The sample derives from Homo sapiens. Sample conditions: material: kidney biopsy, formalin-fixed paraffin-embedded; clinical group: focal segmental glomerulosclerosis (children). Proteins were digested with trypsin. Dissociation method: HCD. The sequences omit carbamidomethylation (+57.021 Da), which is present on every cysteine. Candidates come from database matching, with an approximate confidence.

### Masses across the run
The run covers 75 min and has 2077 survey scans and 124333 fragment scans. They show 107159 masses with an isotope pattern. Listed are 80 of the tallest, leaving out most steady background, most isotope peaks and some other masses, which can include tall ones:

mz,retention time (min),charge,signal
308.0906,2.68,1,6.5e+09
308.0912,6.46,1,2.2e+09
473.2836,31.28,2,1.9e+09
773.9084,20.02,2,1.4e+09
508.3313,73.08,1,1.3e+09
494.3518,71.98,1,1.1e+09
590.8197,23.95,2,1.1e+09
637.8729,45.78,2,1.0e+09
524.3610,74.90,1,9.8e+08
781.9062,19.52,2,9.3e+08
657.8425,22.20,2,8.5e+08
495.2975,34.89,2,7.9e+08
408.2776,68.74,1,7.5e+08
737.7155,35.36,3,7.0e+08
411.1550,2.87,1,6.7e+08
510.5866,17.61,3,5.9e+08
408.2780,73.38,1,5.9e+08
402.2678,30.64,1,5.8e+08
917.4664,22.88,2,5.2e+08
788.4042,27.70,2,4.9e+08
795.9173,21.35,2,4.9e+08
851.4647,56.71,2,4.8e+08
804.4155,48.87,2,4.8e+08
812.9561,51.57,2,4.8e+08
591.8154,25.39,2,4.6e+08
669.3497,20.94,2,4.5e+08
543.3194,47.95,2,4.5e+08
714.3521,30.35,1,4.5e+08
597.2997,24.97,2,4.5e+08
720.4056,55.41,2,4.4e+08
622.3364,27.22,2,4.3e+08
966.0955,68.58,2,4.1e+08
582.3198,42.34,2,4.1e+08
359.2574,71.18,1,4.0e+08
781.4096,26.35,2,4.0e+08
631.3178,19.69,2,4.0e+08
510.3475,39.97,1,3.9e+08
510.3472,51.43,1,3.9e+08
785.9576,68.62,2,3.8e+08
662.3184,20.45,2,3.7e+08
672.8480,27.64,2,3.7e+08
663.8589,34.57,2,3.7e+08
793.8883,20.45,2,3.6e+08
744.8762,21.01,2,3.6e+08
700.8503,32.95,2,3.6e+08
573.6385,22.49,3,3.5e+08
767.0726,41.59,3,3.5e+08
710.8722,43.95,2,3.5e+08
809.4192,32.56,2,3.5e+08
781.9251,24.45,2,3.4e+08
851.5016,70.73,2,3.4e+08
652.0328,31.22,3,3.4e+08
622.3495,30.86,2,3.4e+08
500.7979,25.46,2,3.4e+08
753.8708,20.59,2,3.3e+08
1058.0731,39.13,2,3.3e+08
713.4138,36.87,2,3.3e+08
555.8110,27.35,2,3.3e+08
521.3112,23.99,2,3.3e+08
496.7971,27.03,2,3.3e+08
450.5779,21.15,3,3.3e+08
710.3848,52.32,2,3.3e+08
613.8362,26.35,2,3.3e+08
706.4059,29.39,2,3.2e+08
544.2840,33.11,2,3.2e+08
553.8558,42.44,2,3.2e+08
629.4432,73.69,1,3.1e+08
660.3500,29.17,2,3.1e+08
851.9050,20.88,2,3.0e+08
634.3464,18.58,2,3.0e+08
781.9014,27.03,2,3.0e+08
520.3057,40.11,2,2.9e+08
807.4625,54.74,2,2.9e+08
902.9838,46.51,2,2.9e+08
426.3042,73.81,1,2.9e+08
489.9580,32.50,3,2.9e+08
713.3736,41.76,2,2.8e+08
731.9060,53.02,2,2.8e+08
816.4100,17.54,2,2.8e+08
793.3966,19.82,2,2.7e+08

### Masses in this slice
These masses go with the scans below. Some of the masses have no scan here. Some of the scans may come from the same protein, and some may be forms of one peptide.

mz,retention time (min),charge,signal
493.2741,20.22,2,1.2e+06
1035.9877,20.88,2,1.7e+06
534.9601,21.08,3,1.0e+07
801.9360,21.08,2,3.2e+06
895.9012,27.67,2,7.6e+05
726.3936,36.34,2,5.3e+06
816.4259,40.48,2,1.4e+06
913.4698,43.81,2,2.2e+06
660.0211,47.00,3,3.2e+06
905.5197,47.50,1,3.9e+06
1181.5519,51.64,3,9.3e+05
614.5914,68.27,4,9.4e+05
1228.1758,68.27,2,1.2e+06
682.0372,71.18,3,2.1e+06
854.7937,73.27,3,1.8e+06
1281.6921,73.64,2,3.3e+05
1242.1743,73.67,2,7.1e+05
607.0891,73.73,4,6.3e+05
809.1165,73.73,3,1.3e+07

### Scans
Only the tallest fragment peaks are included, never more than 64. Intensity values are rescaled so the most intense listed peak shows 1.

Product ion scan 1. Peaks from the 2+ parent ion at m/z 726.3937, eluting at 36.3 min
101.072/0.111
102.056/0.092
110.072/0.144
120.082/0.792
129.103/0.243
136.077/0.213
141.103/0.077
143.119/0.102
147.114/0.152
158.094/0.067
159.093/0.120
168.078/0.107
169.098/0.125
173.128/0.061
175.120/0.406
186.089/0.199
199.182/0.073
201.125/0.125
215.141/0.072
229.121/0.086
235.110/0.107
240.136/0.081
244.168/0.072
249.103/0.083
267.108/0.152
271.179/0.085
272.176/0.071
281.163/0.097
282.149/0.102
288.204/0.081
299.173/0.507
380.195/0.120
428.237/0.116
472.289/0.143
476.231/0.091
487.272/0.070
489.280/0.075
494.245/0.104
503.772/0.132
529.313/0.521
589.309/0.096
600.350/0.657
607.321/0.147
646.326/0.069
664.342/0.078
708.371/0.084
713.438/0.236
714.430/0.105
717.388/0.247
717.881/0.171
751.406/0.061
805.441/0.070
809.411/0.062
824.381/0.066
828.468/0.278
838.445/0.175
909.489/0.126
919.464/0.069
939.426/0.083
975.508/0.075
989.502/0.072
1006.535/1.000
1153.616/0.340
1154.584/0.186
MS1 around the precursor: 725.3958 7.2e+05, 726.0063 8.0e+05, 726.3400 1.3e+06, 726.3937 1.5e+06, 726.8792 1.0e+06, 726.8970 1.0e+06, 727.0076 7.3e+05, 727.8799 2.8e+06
Marked peaks:
1006.535 y9
120.082 immonium F
299.173 b3
175.120 y1
1153.616 y10
717.388 parent-18^2
136.077 immonium Y
186.089 b2
838.445 y7
717.881 parent-17^2
503.772 y9^2
909.489 y8
169.098 int. PA
101.072 a1
168.078 b2-18
282.149 b3-17
281.163 b3-18
271.179 a3
141.103 int. PA-28
489.280 y4
989.502 y9-17
646.326 int. PASYVQ
158.094 a2
751.406 y6
Proposed peptide: QGIFPASYVQVSR (firm)

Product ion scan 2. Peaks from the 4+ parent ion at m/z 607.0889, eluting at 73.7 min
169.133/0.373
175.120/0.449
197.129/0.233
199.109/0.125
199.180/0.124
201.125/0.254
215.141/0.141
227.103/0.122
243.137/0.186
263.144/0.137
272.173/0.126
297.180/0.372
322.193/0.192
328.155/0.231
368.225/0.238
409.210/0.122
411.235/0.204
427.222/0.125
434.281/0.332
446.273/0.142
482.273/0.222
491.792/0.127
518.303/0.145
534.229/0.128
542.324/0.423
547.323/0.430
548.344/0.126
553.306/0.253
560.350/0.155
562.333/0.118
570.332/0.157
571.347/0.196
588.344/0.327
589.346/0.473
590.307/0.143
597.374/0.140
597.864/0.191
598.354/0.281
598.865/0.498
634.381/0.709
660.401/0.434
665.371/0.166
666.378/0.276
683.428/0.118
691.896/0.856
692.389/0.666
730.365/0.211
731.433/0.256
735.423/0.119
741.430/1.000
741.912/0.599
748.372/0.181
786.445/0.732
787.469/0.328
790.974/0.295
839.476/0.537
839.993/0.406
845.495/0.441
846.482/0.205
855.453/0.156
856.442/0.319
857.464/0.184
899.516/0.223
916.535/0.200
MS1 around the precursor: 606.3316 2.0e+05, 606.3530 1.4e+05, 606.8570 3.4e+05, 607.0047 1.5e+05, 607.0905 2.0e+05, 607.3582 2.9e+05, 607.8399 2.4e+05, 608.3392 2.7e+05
Marked peaks:
741.430 y14^2
691.896 y13^2
634.381 y12^2
839.476 y16^2
598.865 y11^2
175.120 y1
542.324 y10^2
434.281 y8^2
790.974 y15^2
748.372 b7
534.229 b5
491.792 y9^2
272.173 y2
427.222 int. DLTP
683.428 y6
Proposed peptide: LAM(+15.99)SDLTPVVDAITDALLAARPR (firm)

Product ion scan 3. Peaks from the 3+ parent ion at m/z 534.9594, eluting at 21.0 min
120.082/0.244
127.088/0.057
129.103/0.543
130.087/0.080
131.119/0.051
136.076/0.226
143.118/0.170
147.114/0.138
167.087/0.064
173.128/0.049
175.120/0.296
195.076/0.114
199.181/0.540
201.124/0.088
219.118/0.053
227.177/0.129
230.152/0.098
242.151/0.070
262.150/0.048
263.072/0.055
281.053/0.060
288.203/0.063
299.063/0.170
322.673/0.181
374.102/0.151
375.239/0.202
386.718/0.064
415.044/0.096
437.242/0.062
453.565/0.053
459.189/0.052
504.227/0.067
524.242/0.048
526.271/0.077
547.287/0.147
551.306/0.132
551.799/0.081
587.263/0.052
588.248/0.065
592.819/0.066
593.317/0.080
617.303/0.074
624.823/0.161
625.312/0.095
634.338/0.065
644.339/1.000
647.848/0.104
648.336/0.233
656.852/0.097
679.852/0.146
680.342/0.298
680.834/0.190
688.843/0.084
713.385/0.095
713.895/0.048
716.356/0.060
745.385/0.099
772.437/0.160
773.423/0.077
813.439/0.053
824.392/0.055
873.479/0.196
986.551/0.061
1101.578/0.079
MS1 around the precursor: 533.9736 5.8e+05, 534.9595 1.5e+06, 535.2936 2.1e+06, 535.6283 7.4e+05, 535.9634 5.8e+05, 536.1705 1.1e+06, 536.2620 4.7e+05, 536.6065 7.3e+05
Marked peaks:
644.339 y6
199.181 a2
680.342 y12-17^2
175.120 y1
375.239 y3
873.479 y8
322.673 y6^2
624.823 y11^2
772.437 y7
547.287 y5
679.852 y12-18^2
551.306 y10^2
227.177 b2
745.385 y13^2
230.152 int. TK
656.852 y12-64^2
201.124 int. IS
688.843 y12^2
593.317 y11-64^2 iso1
1101.578 y10
617.303 b5
242.151 int. LQ
592.819 y11-64^2
386.718 y7^2
437.242 y8^2
986.551 y9
263.072 int. M(+15.99)D
173.128 int. IS-28
262.150 y2
Proposed peptide: LLQM(+15.99)DLTKPGDISR (firm)

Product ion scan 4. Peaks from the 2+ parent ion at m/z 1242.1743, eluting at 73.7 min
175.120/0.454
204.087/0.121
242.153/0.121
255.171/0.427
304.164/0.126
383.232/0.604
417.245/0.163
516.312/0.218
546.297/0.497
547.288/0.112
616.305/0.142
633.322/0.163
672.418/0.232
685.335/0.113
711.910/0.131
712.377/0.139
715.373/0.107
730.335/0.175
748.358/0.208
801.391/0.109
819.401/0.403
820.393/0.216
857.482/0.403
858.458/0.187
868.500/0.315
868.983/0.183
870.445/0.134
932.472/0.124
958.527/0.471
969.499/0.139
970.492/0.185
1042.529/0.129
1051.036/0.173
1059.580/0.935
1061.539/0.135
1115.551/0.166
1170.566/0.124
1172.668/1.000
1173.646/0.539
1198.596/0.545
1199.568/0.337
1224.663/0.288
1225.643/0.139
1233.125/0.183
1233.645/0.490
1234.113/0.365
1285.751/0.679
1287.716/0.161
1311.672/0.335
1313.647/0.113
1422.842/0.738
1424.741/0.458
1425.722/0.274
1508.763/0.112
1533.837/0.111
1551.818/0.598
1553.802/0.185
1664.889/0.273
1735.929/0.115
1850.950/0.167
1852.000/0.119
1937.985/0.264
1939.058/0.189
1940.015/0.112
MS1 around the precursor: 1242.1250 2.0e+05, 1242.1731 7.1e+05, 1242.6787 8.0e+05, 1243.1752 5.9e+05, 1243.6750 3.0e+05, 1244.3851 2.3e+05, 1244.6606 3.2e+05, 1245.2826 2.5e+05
Marked peaks:
1172.668 y11
1059.580 y10
1285.751 y12
383.232 b3
1198.596 b10
546.297 b4
1233.645 parent-17^2
958.527 y9
1424.741 b12
175.120 y1
255.171 b2
819.401 b7
857.482 y8
1311.672 b11
868.500 y16^2
516.312 y4
748.358 b6
730.335 b6-18
1051.036 y19^2
1850.950 b17-18
417.245 y3
633.322 b5
616.305 b5-17
969.499 y18^2
711.910 y13^2
1042.529 y19-17^2
304.164 y2
932.472 b8
242.153 int. LQ
1508.763 b13-17
1533.837 y14-18
801.391 b7-18
Proposed peptide: (+27.99)-LLQYSDALEHLLTTGQGVVLER (good)

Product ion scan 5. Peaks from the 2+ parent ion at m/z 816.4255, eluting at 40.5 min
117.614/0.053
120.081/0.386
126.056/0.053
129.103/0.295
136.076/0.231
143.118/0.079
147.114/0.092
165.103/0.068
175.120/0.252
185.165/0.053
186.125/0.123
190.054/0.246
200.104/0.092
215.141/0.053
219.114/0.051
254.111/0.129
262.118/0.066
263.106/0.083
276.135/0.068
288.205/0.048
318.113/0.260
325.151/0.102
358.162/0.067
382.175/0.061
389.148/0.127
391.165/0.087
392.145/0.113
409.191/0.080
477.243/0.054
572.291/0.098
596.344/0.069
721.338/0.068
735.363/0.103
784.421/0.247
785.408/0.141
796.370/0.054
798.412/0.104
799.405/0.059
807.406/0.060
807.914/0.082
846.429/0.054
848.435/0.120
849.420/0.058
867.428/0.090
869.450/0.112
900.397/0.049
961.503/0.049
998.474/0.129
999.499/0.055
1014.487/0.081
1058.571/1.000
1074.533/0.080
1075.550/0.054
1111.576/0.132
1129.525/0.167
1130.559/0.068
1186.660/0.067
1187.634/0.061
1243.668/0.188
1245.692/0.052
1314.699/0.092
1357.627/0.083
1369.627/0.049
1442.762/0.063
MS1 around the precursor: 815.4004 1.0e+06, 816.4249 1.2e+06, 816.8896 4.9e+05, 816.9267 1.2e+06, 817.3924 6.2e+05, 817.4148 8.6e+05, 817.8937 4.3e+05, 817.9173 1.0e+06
Marked peaks:
1058.571 y8
120.081 immonium F
318.113 b2
175.120 y1
784.421 parent-64^2
190.054 b1
136.076 immonium Y
1243.668 y10
254.111 b2-64
389.148 b3
186.125 int. GK
848.435 y6
325.151 b3-64
572.291 y4
1314.699 y11
200.104 int. QA
807.914 parent-17^2
1130.559 b10-17
1186.660 y9
1442.762 y12
382.175 b4-64
807.406 parent-18^2
961.503 y7
Proposed peptide: (+42.01)-M(+15.99)QAGKPILYSYFR (firm)

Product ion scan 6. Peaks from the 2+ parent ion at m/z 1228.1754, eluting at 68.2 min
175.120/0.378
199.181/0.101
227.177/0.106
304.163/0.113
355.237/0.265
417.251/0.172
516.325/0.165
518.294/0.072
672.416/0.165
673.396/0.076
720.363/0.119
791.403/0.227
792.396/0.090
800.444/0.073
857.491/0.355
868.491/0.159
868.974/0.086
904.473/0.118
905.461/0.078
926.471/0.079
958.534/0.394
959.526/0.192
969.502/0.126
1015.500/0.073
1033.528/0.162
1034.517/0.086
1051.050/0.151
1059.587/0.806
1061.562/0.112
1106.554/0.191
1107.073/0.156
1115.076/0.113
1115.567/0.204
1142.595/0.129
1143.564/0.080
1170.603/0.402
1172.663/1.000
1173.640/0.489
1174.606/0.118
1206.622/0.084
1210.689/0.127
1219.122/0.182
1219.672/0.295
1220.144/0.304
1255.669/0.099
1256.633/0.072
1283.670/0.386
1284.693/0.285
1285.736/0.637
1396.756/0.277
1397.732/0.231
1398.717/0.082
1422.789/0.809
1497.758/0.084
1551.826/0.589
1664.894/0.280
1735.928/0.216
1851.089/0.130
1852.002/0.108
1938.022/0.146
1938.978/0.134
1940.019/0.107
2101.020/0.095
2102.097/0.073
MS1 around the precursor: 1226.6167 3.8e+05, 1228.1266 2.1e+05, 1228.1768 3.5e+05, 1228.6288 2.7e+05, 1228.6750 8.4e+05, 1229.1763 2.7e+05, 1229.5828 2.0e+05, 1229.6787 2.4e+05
Compared with scan 4, this peptide measures about 28.00 Da lighter. Shared peaks include that scan's y8, y9, y10, y11, y12, y16^2, y18^2 and y19^2. Shifted by that mass: that scan's b2 to 227.177, b3 to 355.237, b4 to 518.294, b6 to 720.363, b7 to 791.403.
Marked peaks:
1172.663 y11
1422.789 y13
1059.587 y10
1285.736 y12
1551.826 y14
958.534 y9
1283.670 b11
175.120 y1
857.491 y8
1219.672 parent-17^2
1396.756 b12
355.237 b3
791.403 b7
1106.554 y20-17^2
417.251 y3
672.416 y6
1033.528 b9
868.491 y16^2
1051.050 y19^2
1938.022 y18
969.502 y18^2
720.363 b6
904.473 b8
304.163 y2
1115.076 y20^2
1940.019 b18
227.177 b2
199.181 a2
1255.669 a11
1015.500 b9-18
518.294 b4
Proposed peptide: LLQYSDALEHLLTTGQGVVLER (firm)

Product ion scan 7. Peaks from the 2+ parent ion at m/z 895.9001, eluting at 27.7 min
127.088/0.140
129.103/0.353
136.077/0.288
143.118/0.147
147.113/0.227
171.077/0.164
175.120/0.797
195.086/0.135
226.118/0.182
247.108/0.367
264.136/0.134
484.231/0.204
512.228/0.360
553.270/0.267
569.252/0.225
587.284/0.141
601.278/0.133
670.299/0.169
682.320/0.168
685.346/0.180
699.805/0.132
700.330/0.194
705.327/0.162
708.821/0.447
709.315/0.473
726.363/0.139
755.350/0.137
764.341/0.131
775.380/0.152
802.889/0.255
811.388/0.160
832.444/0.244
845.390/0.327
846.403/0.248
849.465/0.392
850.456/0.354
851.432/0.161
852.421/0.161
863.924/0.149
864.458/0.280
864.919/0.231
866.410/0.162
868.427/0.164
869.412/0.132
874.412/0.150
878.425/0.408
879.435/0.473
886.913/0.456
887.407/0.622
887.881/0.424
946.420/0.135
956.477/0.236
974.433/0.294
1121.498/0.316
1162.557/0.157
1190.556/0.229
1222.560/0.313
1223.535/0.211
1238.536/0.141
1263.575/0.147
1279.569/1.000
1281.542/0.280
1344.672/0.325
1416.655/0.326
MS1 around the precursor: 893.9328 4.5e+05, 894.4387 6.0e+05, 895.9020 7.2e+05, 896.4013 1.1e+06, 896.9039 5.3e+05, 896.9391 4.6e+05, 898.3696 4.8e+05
Marked peaks:
1279.569 y10
175.120 y1
708.821 y11^2
247.108 b2
512.228 b4
845.390 y6
1416.655 y11
1121.498 y8
1222.560 y9
974.433 y7
136.077 immonium Y
553.270 y4
569.252 b5
484.231 a4
670.299 b6
682.320 y5
1238.536 b10
946.420 b8
699.805 y11-18^2
764.341 y12-17^2
Proposed peptide: (+27.99)-FAQHGTFEYEYSQR (fair)

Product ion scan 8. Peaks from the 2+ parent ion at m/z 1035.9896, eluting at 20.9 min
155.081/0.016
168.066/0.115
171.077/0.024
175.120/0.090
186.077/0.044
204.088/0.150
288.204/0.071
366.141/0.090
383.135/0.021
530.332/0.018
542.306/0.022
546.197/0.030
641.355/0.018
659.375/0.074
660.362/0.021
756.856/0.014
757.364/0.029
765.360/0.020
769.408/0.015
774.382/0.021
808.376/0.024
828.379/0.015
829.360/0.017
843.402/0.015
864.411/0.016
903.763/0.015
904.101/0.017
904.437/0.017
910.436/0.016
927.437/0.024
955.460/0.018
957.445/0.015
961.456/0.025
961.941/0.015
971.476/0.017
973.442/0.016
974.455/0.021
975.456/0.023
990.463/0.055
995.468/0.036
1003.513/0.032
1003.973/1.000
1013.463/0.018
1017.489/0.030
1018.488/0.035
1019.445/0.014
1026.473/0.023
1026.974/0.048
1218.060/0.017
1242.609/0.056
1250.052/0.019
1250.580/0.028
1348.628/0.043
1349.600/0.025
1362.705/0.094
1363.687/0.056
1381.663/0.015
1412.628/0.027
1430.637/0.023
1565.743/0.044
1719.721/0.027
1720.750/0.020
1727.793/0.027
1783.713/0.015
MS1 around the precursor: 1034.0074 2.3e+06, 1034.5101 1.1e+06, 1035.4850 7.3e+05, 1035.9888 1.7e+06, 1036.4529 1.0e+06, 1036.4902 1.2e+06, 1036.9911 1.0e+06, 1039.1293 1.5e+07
Marked peaks:
175.120 y1
659.375 y5
288.204 y2
1242.609 y10
1026.974 parent-18^2
1018.488 y8 iso1
1017.489 y8
530.332 y4
155.081 b2-64
Proposed peptide: AM(+15.99)YQYRPQNEDELELR (good)

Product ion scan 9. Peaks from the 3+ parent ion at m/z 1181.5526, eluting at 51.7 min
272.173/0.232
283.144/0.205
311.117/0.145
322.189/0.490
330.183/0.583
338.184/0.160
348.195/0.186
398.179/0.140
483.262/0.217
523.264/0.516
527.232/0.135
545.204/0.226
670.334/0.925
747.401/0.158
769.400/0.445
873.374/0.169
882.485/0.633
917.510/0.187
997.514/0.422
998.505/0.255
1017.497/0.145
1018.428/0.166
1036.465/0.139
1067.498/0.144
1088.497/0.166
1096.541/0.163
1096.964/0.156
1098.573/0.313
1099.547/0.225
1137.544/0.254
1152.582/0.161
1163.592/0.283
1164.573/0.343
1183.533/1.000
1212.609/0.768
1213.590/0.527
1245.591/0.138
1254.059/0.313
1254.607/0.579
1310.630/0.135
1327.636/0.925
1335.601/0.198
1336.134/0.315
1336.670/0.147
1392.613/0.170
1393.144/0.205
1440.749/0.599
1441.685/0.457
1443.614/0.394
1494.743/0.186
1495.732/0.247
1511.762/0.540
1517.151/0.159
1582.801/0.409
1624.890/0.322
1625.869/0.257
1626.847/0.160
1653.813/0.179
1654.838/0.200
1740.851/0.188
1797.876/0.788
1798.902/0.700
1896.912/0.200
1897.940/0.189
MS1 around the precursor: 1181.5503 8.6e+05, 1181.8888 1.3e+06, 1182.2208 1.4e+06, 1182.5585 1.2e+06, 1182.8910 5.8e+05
Marked peaks:
670.334 y5
1327.636 y11
1797.876 y17
1212.609 y10
882.485 y7
330.183 b3-18
1511.762 y13
523.264 y4
769.400 y6
997.514 y8
1582.801 y14
1098.573 y9
1896.912 y18
1335.601 y25^2
1740.851 y16
1494.743 y13-17
348.195 b3
1653.813 y15
873.374 b7
1018.428 b8-18
1096.541 y21^2
338.184 y2
1017.497 y19^2
1036.465 b8
1245.591 y24-17^2
Proposed peptide: ISFYM(+15.99)TNYGEEGTHVGSAAALDNTDLVFGQYR (firm)

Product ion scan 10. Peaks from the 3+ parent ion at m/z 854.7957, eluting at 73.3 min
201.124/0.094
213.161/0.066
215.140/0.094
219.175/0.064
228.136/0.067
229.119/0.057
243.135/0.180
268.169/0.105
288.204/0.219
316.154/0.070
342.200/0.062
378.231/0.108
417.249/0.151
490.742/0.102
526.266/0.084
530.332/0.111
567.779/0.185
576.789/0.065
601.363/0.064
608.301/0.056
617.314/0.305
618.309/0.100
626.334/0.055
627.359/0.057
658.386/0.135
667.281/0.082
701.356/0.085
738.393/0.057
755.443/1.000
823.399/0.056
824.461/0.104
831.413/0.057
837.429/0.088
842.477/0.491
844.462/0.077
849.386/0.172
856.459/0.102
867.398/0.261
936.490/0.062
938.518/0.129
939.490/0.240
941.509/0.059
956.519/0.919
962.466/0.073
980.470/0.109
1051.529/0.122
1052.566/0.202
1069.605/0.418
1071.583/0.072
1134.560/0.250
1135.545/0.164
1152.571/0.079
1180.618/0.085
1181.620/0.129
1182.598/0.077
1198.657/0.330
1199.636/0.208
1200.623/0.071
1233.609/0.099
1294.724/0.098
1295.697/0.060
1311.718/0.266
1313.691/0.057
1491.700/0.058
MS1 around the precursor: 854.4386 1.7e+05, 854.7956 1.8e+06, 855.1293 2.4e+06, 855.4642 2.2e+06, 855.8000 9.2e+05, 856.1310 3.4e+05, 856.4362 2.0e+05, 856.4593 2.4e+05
Marked peaks:
755.443 y7
956.519 y9
842.477 y8
1069.605 y10
1198.657 y11
1311.718 y12
867.398 b8
1134.560 b11-18
939.490 y9-17
288.204 y2
1052.566 y10-17
243.135 int. LE
849.386 b8-18
417.249 y3
658.386 y6
938.518 y9-18
1181.620 y11-17
1051.529 b10
530.332 y4
980.470 b9
378.231 y7^2
824.461 y8-18
1233.609 b12-18
1294.724 y12-17
215.140 int. LE-28
201.124 a2
1180.618 y11-18
667.281 b6
1152.571 b11
962.466 b9-18
316.154 b3
228.136 int. LN
213.161 int. VL
601.363 y5
229.119 b2
Proposed peptide: LDSM(+15.99)GFTVLATVLELNSPGAIELR (firm)

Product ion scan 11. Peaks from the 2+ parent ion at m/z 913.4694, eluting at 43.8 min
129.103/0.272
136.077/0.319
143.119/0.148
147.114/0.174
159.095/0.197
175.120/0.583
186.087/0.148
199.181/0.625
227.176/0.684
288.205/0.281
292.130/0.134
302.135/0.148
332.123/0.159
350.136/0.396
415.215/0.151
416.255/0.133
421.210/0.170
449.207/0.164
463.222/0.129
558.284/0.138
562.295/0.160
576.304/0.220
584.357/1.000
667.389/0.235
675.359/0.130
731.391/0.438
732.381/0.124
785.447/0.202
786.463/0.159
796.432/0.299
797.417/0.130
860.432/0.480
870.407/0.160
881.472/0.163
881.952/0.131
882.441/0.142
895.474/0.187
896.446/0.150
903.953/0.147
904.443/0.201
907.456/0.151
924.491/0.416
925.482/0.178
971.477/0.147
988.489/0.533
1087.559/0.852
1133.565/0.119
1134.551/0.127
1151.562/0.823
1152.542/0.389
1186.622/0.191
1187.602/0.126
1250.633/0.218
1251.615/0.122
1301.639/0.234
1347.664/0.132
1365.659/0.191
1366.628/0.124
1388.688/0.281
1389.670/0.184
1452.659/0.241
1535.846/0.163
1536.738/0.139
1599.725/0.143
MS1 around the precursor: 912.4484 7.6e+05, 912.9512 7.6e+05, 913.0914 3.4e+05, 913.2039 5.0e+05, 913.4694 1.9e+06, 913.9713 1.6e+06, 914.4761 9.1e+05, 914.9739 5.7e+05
Marked peaks:
584.357 y5
1087.559 y9-64
1151.562 y9
227.176 b2
199.181 a2
175.120 y1
988.489 y8
860.432 y7
731.391 y6
924.491 y8-64
350.136 int. FSD
136.077 immonium Y
796.432 y7-64
288.205 y2
1388.688 y12-64
1452.659 y12
667.389 y6-64
576.304 b5
1250.633 y10
904.443 parent-18^2
1186.622 y10-64
1365.659 y11
449.207 int. FSDV
332.123 int. FSD-18
302.135 int. SDV
971.477 y8-17
1599.725 y13
558.284 b5-18
292.130 int. YQ
416.255 y3
675.359 b6
463.222 int. LFSD
Proposed peptide: LLFSDVYQEM(+15.99)PAQLR (firm)

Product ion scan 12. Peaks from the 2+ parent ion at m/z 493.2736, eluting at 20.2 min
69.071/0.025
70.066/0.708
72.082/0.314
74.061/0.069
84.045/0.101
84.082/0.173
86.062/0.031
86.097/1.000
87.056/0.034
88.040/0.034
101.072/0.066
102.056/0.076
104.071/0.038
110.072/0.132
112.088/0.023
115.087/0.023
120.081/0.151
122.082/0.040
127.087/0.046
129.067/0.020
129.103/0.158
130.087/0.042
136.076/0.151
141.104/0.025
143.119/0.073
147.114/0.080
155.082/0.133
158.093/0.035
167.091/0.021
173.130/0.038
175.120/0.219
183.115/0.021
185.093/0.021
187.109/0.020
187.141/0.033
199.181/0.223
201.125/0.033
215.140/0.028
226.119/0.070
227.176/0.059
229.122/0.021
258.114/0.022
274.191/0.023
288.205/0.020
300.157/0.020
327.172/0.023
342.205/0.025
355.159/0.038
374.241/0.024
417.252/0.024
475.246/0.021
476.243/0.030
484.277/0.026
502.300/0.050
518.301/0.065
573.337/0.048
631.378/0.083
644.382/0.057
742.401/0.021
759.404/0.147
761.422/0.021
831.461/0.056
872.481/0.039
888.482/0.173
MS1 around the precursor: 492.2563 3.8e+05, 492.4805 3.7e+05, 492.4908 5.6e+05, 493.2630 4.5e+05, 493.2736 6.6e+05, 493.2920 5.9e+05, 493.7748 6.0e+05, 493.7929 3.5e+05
Marked peaks:
86.097 immonium L/I
70.066 immonium P
175.120 y1
888.482 y8
155.082 b2
84.045 immonium E-18
631.378 y5
102.056 immonium E
226.119 b3
74.061 immonium T
101.072 int. GA-28
518.301 y4
831.461 y7
127.087 a2
355.159 b4
158.093 y1-17
215.140 int. LT
417.252 y3
112.088 immonium R-17
129.067 int. GA
Proposed peptide: PGAELTLER (firm)

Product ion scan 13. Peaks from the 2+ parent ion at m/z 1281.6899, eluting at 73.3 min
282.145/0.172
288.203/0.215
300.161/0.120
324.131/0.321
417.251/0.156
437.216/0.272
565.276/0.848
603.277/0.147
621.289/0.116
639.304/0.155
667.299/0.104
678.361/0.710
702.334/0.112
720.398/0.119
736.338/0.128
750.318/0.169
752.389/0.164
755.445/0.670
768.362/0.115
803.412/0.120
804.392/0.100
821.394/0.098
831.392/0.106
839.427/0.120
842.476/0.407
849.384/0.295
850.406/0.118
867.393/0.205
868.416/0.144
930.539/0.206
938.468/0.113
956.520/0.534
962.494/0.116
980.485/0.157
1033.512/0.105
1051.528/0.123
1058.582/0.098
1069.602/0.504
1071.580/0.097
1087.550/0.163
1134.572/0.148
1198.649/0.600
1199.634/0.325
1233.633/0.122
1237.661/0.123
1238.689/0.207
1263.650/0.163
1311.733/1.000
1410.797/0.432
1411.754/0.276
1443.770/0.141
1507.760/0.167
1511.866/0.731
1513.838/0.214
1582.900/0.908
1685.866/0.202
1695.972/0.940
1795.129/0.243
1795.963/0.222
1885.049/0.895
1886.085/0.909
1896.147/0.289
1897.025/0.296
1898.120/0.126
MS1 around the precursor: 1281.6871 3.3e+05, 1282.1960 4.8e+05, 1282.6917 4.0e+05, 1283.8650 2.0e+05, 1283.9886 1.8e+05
Same neutral mass as scan 10, in a different charge state and at about the same time. The peaks in common include that scan's y2, y3, y7, y8, y9, y10, y11 and y12.
Marked peaks:
1311.733 y12
1695.972 y16
1582.900 y15
1511.866 y14
755.445 y7
1198.649 y11
956.520 y9
1069.602 y10
1410.797 y13
842.476 y8
849.384 b8-18
288.203 y2
867.393 b8
750.318 b7-18
980.485 b9
417.251 y3
1134.572 b11-18
603.277 b6-64
1051.528 b10
1233.633 b12-18
1033.512 b10-18
Proposed peptide: LDSM(+15.99)GFTVLATVLELNSPGAIELR (firm)

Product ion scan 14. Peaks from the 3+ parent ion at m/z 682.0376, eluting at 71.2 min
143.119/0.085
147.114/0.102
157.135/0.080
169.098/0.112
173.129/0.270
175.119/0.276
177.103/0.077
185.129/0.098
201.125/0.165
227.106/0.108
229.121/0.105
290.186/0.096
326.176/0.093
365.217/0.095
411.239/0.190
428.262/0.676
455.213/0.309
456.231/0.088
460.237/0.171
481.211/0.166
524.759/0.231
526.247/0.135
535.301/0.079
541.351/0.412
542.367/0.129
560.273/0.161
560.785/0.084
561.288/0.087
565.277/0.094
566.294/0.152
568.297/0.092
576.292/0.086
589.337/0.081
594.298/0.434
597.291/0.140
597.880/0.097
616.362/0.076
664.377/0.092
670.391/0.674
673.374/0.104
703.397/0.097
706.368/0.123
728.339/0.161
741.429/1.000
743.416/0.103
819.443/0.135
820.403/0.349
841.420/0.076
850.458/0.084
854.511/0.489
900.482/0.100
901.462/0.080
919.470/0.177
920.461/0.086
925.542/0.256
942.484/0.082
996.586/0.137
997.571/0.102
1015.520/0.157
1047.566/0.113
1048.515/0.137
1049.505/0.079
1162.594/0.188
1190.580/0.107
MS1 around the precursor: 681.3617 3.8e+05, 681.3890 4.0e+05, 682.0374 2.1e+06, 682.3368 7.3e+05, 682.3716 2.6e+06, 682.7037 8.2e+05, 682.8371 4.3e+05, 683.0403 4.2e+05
Marked peaks:
741.429 y7
428.262 y4
670.391 y6
854.511 y8
594.298 b5
541.351 y5
820.403 b7
455.213 int. PEVE
175.119 y1
925.542 y9
411.239 y4-17
1162.594 a11
919.470 b8
481.211 b4
201.125 int. EV-28
597.291 int. PEVEAA
1048.515 b9
996.586 y10
1190.580 b11
229.121 int. EV
185.129 int. AL
576.292 b5-18
901.462 b8-18
157.135 int. AL-28
Proposed peptide: FSM(+15.99)VLPEVEAALAEIPGVR (firm)

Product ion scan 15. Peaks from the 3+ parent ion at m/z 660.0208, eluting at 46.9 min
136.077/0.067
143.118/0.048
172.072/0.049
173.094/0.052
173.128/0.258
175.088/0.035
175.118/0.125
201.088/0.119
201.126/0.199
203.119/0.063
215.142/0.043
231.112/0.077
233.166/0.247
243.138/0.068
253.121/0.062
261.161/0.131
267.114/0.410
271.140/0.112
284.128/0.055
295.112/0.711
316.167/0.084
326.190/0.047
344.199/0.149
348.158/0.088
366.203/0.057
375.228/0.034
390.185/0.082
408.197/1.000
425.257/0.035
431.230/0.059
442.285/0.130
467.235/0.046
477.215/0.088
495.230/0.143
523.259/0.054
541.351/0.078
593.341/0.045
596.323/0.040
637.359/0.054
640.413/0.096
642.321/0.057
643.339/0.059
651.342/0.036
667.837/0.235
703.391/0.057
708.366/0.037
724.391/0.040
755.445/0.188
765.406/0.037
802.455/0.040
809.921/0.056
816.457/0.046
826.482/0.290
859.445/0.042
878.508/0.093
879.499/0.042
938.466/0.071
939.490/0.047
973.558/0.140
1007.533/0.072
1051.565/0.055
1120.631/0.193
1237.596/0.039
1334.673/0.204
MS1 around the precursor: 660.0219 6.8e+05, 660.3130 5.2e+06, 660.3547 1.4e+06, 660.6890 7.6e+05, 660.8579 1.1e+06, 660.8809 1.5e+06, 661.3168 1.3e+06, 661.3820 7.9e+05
Marked peaks:
233.166 a2
667.837 y11^2
1334.673 y11
261.161 b2
175.118 y1
938.466 y7
809.921 y14^2
593.341 y4
859.445 y15^2
724.391 b7-17
1237.596 y10
708.366 y5
Proposed peptide: LFVGNLPADITEDEFK(+14.02)R (fair) / LFVGNLPADITEDE(+14.02)FKR (speculative)
Localization is not certain.

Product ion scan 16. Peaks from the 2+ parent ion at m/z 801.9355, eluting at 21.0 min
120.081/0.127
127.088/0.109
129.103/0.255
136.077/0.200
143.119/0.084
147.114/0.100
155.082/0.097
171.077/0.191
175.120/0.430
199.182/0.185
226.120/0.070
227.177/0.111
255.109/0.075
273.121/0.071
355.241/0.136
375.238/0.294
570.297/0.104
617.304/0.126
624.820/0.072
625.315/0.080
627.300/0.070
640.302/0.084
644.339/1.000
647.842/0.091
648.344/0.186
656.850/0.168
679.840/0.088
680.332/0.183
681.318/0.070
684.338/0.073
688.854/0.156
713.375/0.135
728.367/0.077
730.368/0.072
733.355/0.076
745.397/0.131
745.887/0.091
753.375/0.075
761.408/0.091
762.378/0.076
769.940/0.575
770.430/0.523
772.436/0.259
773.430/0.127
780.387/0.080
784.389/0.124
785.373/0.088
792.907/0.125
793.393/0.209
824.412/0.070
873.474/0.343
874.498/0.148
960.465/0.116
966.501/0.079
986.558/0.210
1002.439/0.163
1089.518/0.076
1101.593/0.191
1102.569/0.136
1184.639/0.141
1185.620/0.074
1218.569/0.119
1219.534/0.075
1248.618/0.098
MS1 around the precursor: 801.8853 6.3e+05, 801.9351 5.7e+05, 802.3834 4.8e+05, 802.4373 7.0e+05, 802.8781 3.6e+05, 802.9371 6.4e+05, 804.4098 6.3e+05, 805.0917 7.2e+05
The same neutral mass as scan 3, at another charge and at about the same time. The peaks in common include scan 3's y6, y7, y8, y9, y10, y11^2, y12^2 and y13^2.
Marked peaks:
644.339 y6
769.940 parent-64^2
175.120 y1
873.474 y8
375.238 y3
772.436 y7
986.558 y9
1101.593 y10
199.182 a2
680.332 y12-17^2
656.850 y12-64^2
688.854 y12^2
1184.639 y11-64
355.241 b3
745.397 y13^2
617.304 b5
227.177 b2
127.088 int. PG-28
1248.618 y11
155.082 int. PG
679.840 y12-18^2
730.368 b6
624.820 y11^2
627.300 y6-17
Proposed peptide: LLQM(+15.99)DLTKPGDISR (firm)

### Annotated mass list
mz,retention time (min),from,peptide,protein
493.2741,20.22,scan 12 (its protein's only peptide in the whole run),PGAELTLER,VARS2 (rests on one peptide)
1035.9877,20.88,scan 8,AM(+15.99)YQYRPQNEDELELR,SORBS3
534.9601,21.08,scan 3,LLQM(+15.99)DLTKPGDISR,HSD11B2
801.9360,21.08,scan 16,LLQM(+15.99)DLTKPGDISR,HSD11B2
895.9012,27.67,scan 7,(+27.99)-FAQHGTFEYEYSQR (uncertain),"SFPQ, if the peptide is right"
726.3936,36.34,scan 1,QGIFPASYVQVSR,SORBS3
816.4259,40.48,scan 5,(+42.01)-M(+15.99)QAGKPILYSYFR,GSTZ1
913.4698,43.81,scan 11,LLFSDVYQEM(+15.99)PAQLR,BCKDHA
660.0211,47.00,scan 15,LFVGNLPADITEDEFK(+14.02)R (site uncertain),SFPQ
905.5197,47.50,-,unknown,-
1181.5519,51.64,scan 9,ISFYM(+15.99)TNYGEEGTHVGSAAALDNTDLVFGQYR,BCKDHA
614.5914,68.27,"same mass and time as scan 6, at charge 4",LLQYSDALEHLLTTGQGVVLER,NDUFA10
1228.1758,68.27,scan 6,LLQYSDALEHLLTTGQGVVLER,NDUFA10
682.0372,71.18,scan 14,FSM(+15.99)VLPEVEAALAEIPGVR,ISOC1
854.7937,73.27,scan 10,LDSM(+15.99)GFTVLATVLELNSPGAIELR,HSD11B2
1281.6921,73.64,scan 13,LDSM(+15.99)GFTVLATVLELNSPGAIELR,HSD11B2
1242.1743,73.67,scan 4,(+27.99)-LLQYSDALEHLLTTGQGVVLER,NDUFA10
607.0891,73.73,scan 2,LAM(+15.99)SDLTPVVDAITDALLAARPR,HSD11B2
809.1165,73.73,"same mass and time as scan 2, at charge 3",LAM(+15.99)SDLTPVVDAITDALLAARPR,HSD11B2

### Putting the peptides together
- Scans 1 and 8: 2 peptides of Vinexin (SORBS3, O60504). These scans cover residues 502-514 and 619-634 of its 671 residues.
- Scans 2, 3, 10, 13 and 16: 3 peptides of 11-beta-hydroxysteroid dehydrogenase type 2 (HSD11B2, P80365). These scans cover residues 102-125, 134-147 and 313-335 of its 405 residues.
- Scans 9 and 11: 2 peptides of 2-oxoisovalerate dehydrogenase subunit alpha, mitochondrial (BCKDHA, P12694). These scans cover residues 128-159 and 407-421 of its 445 residues.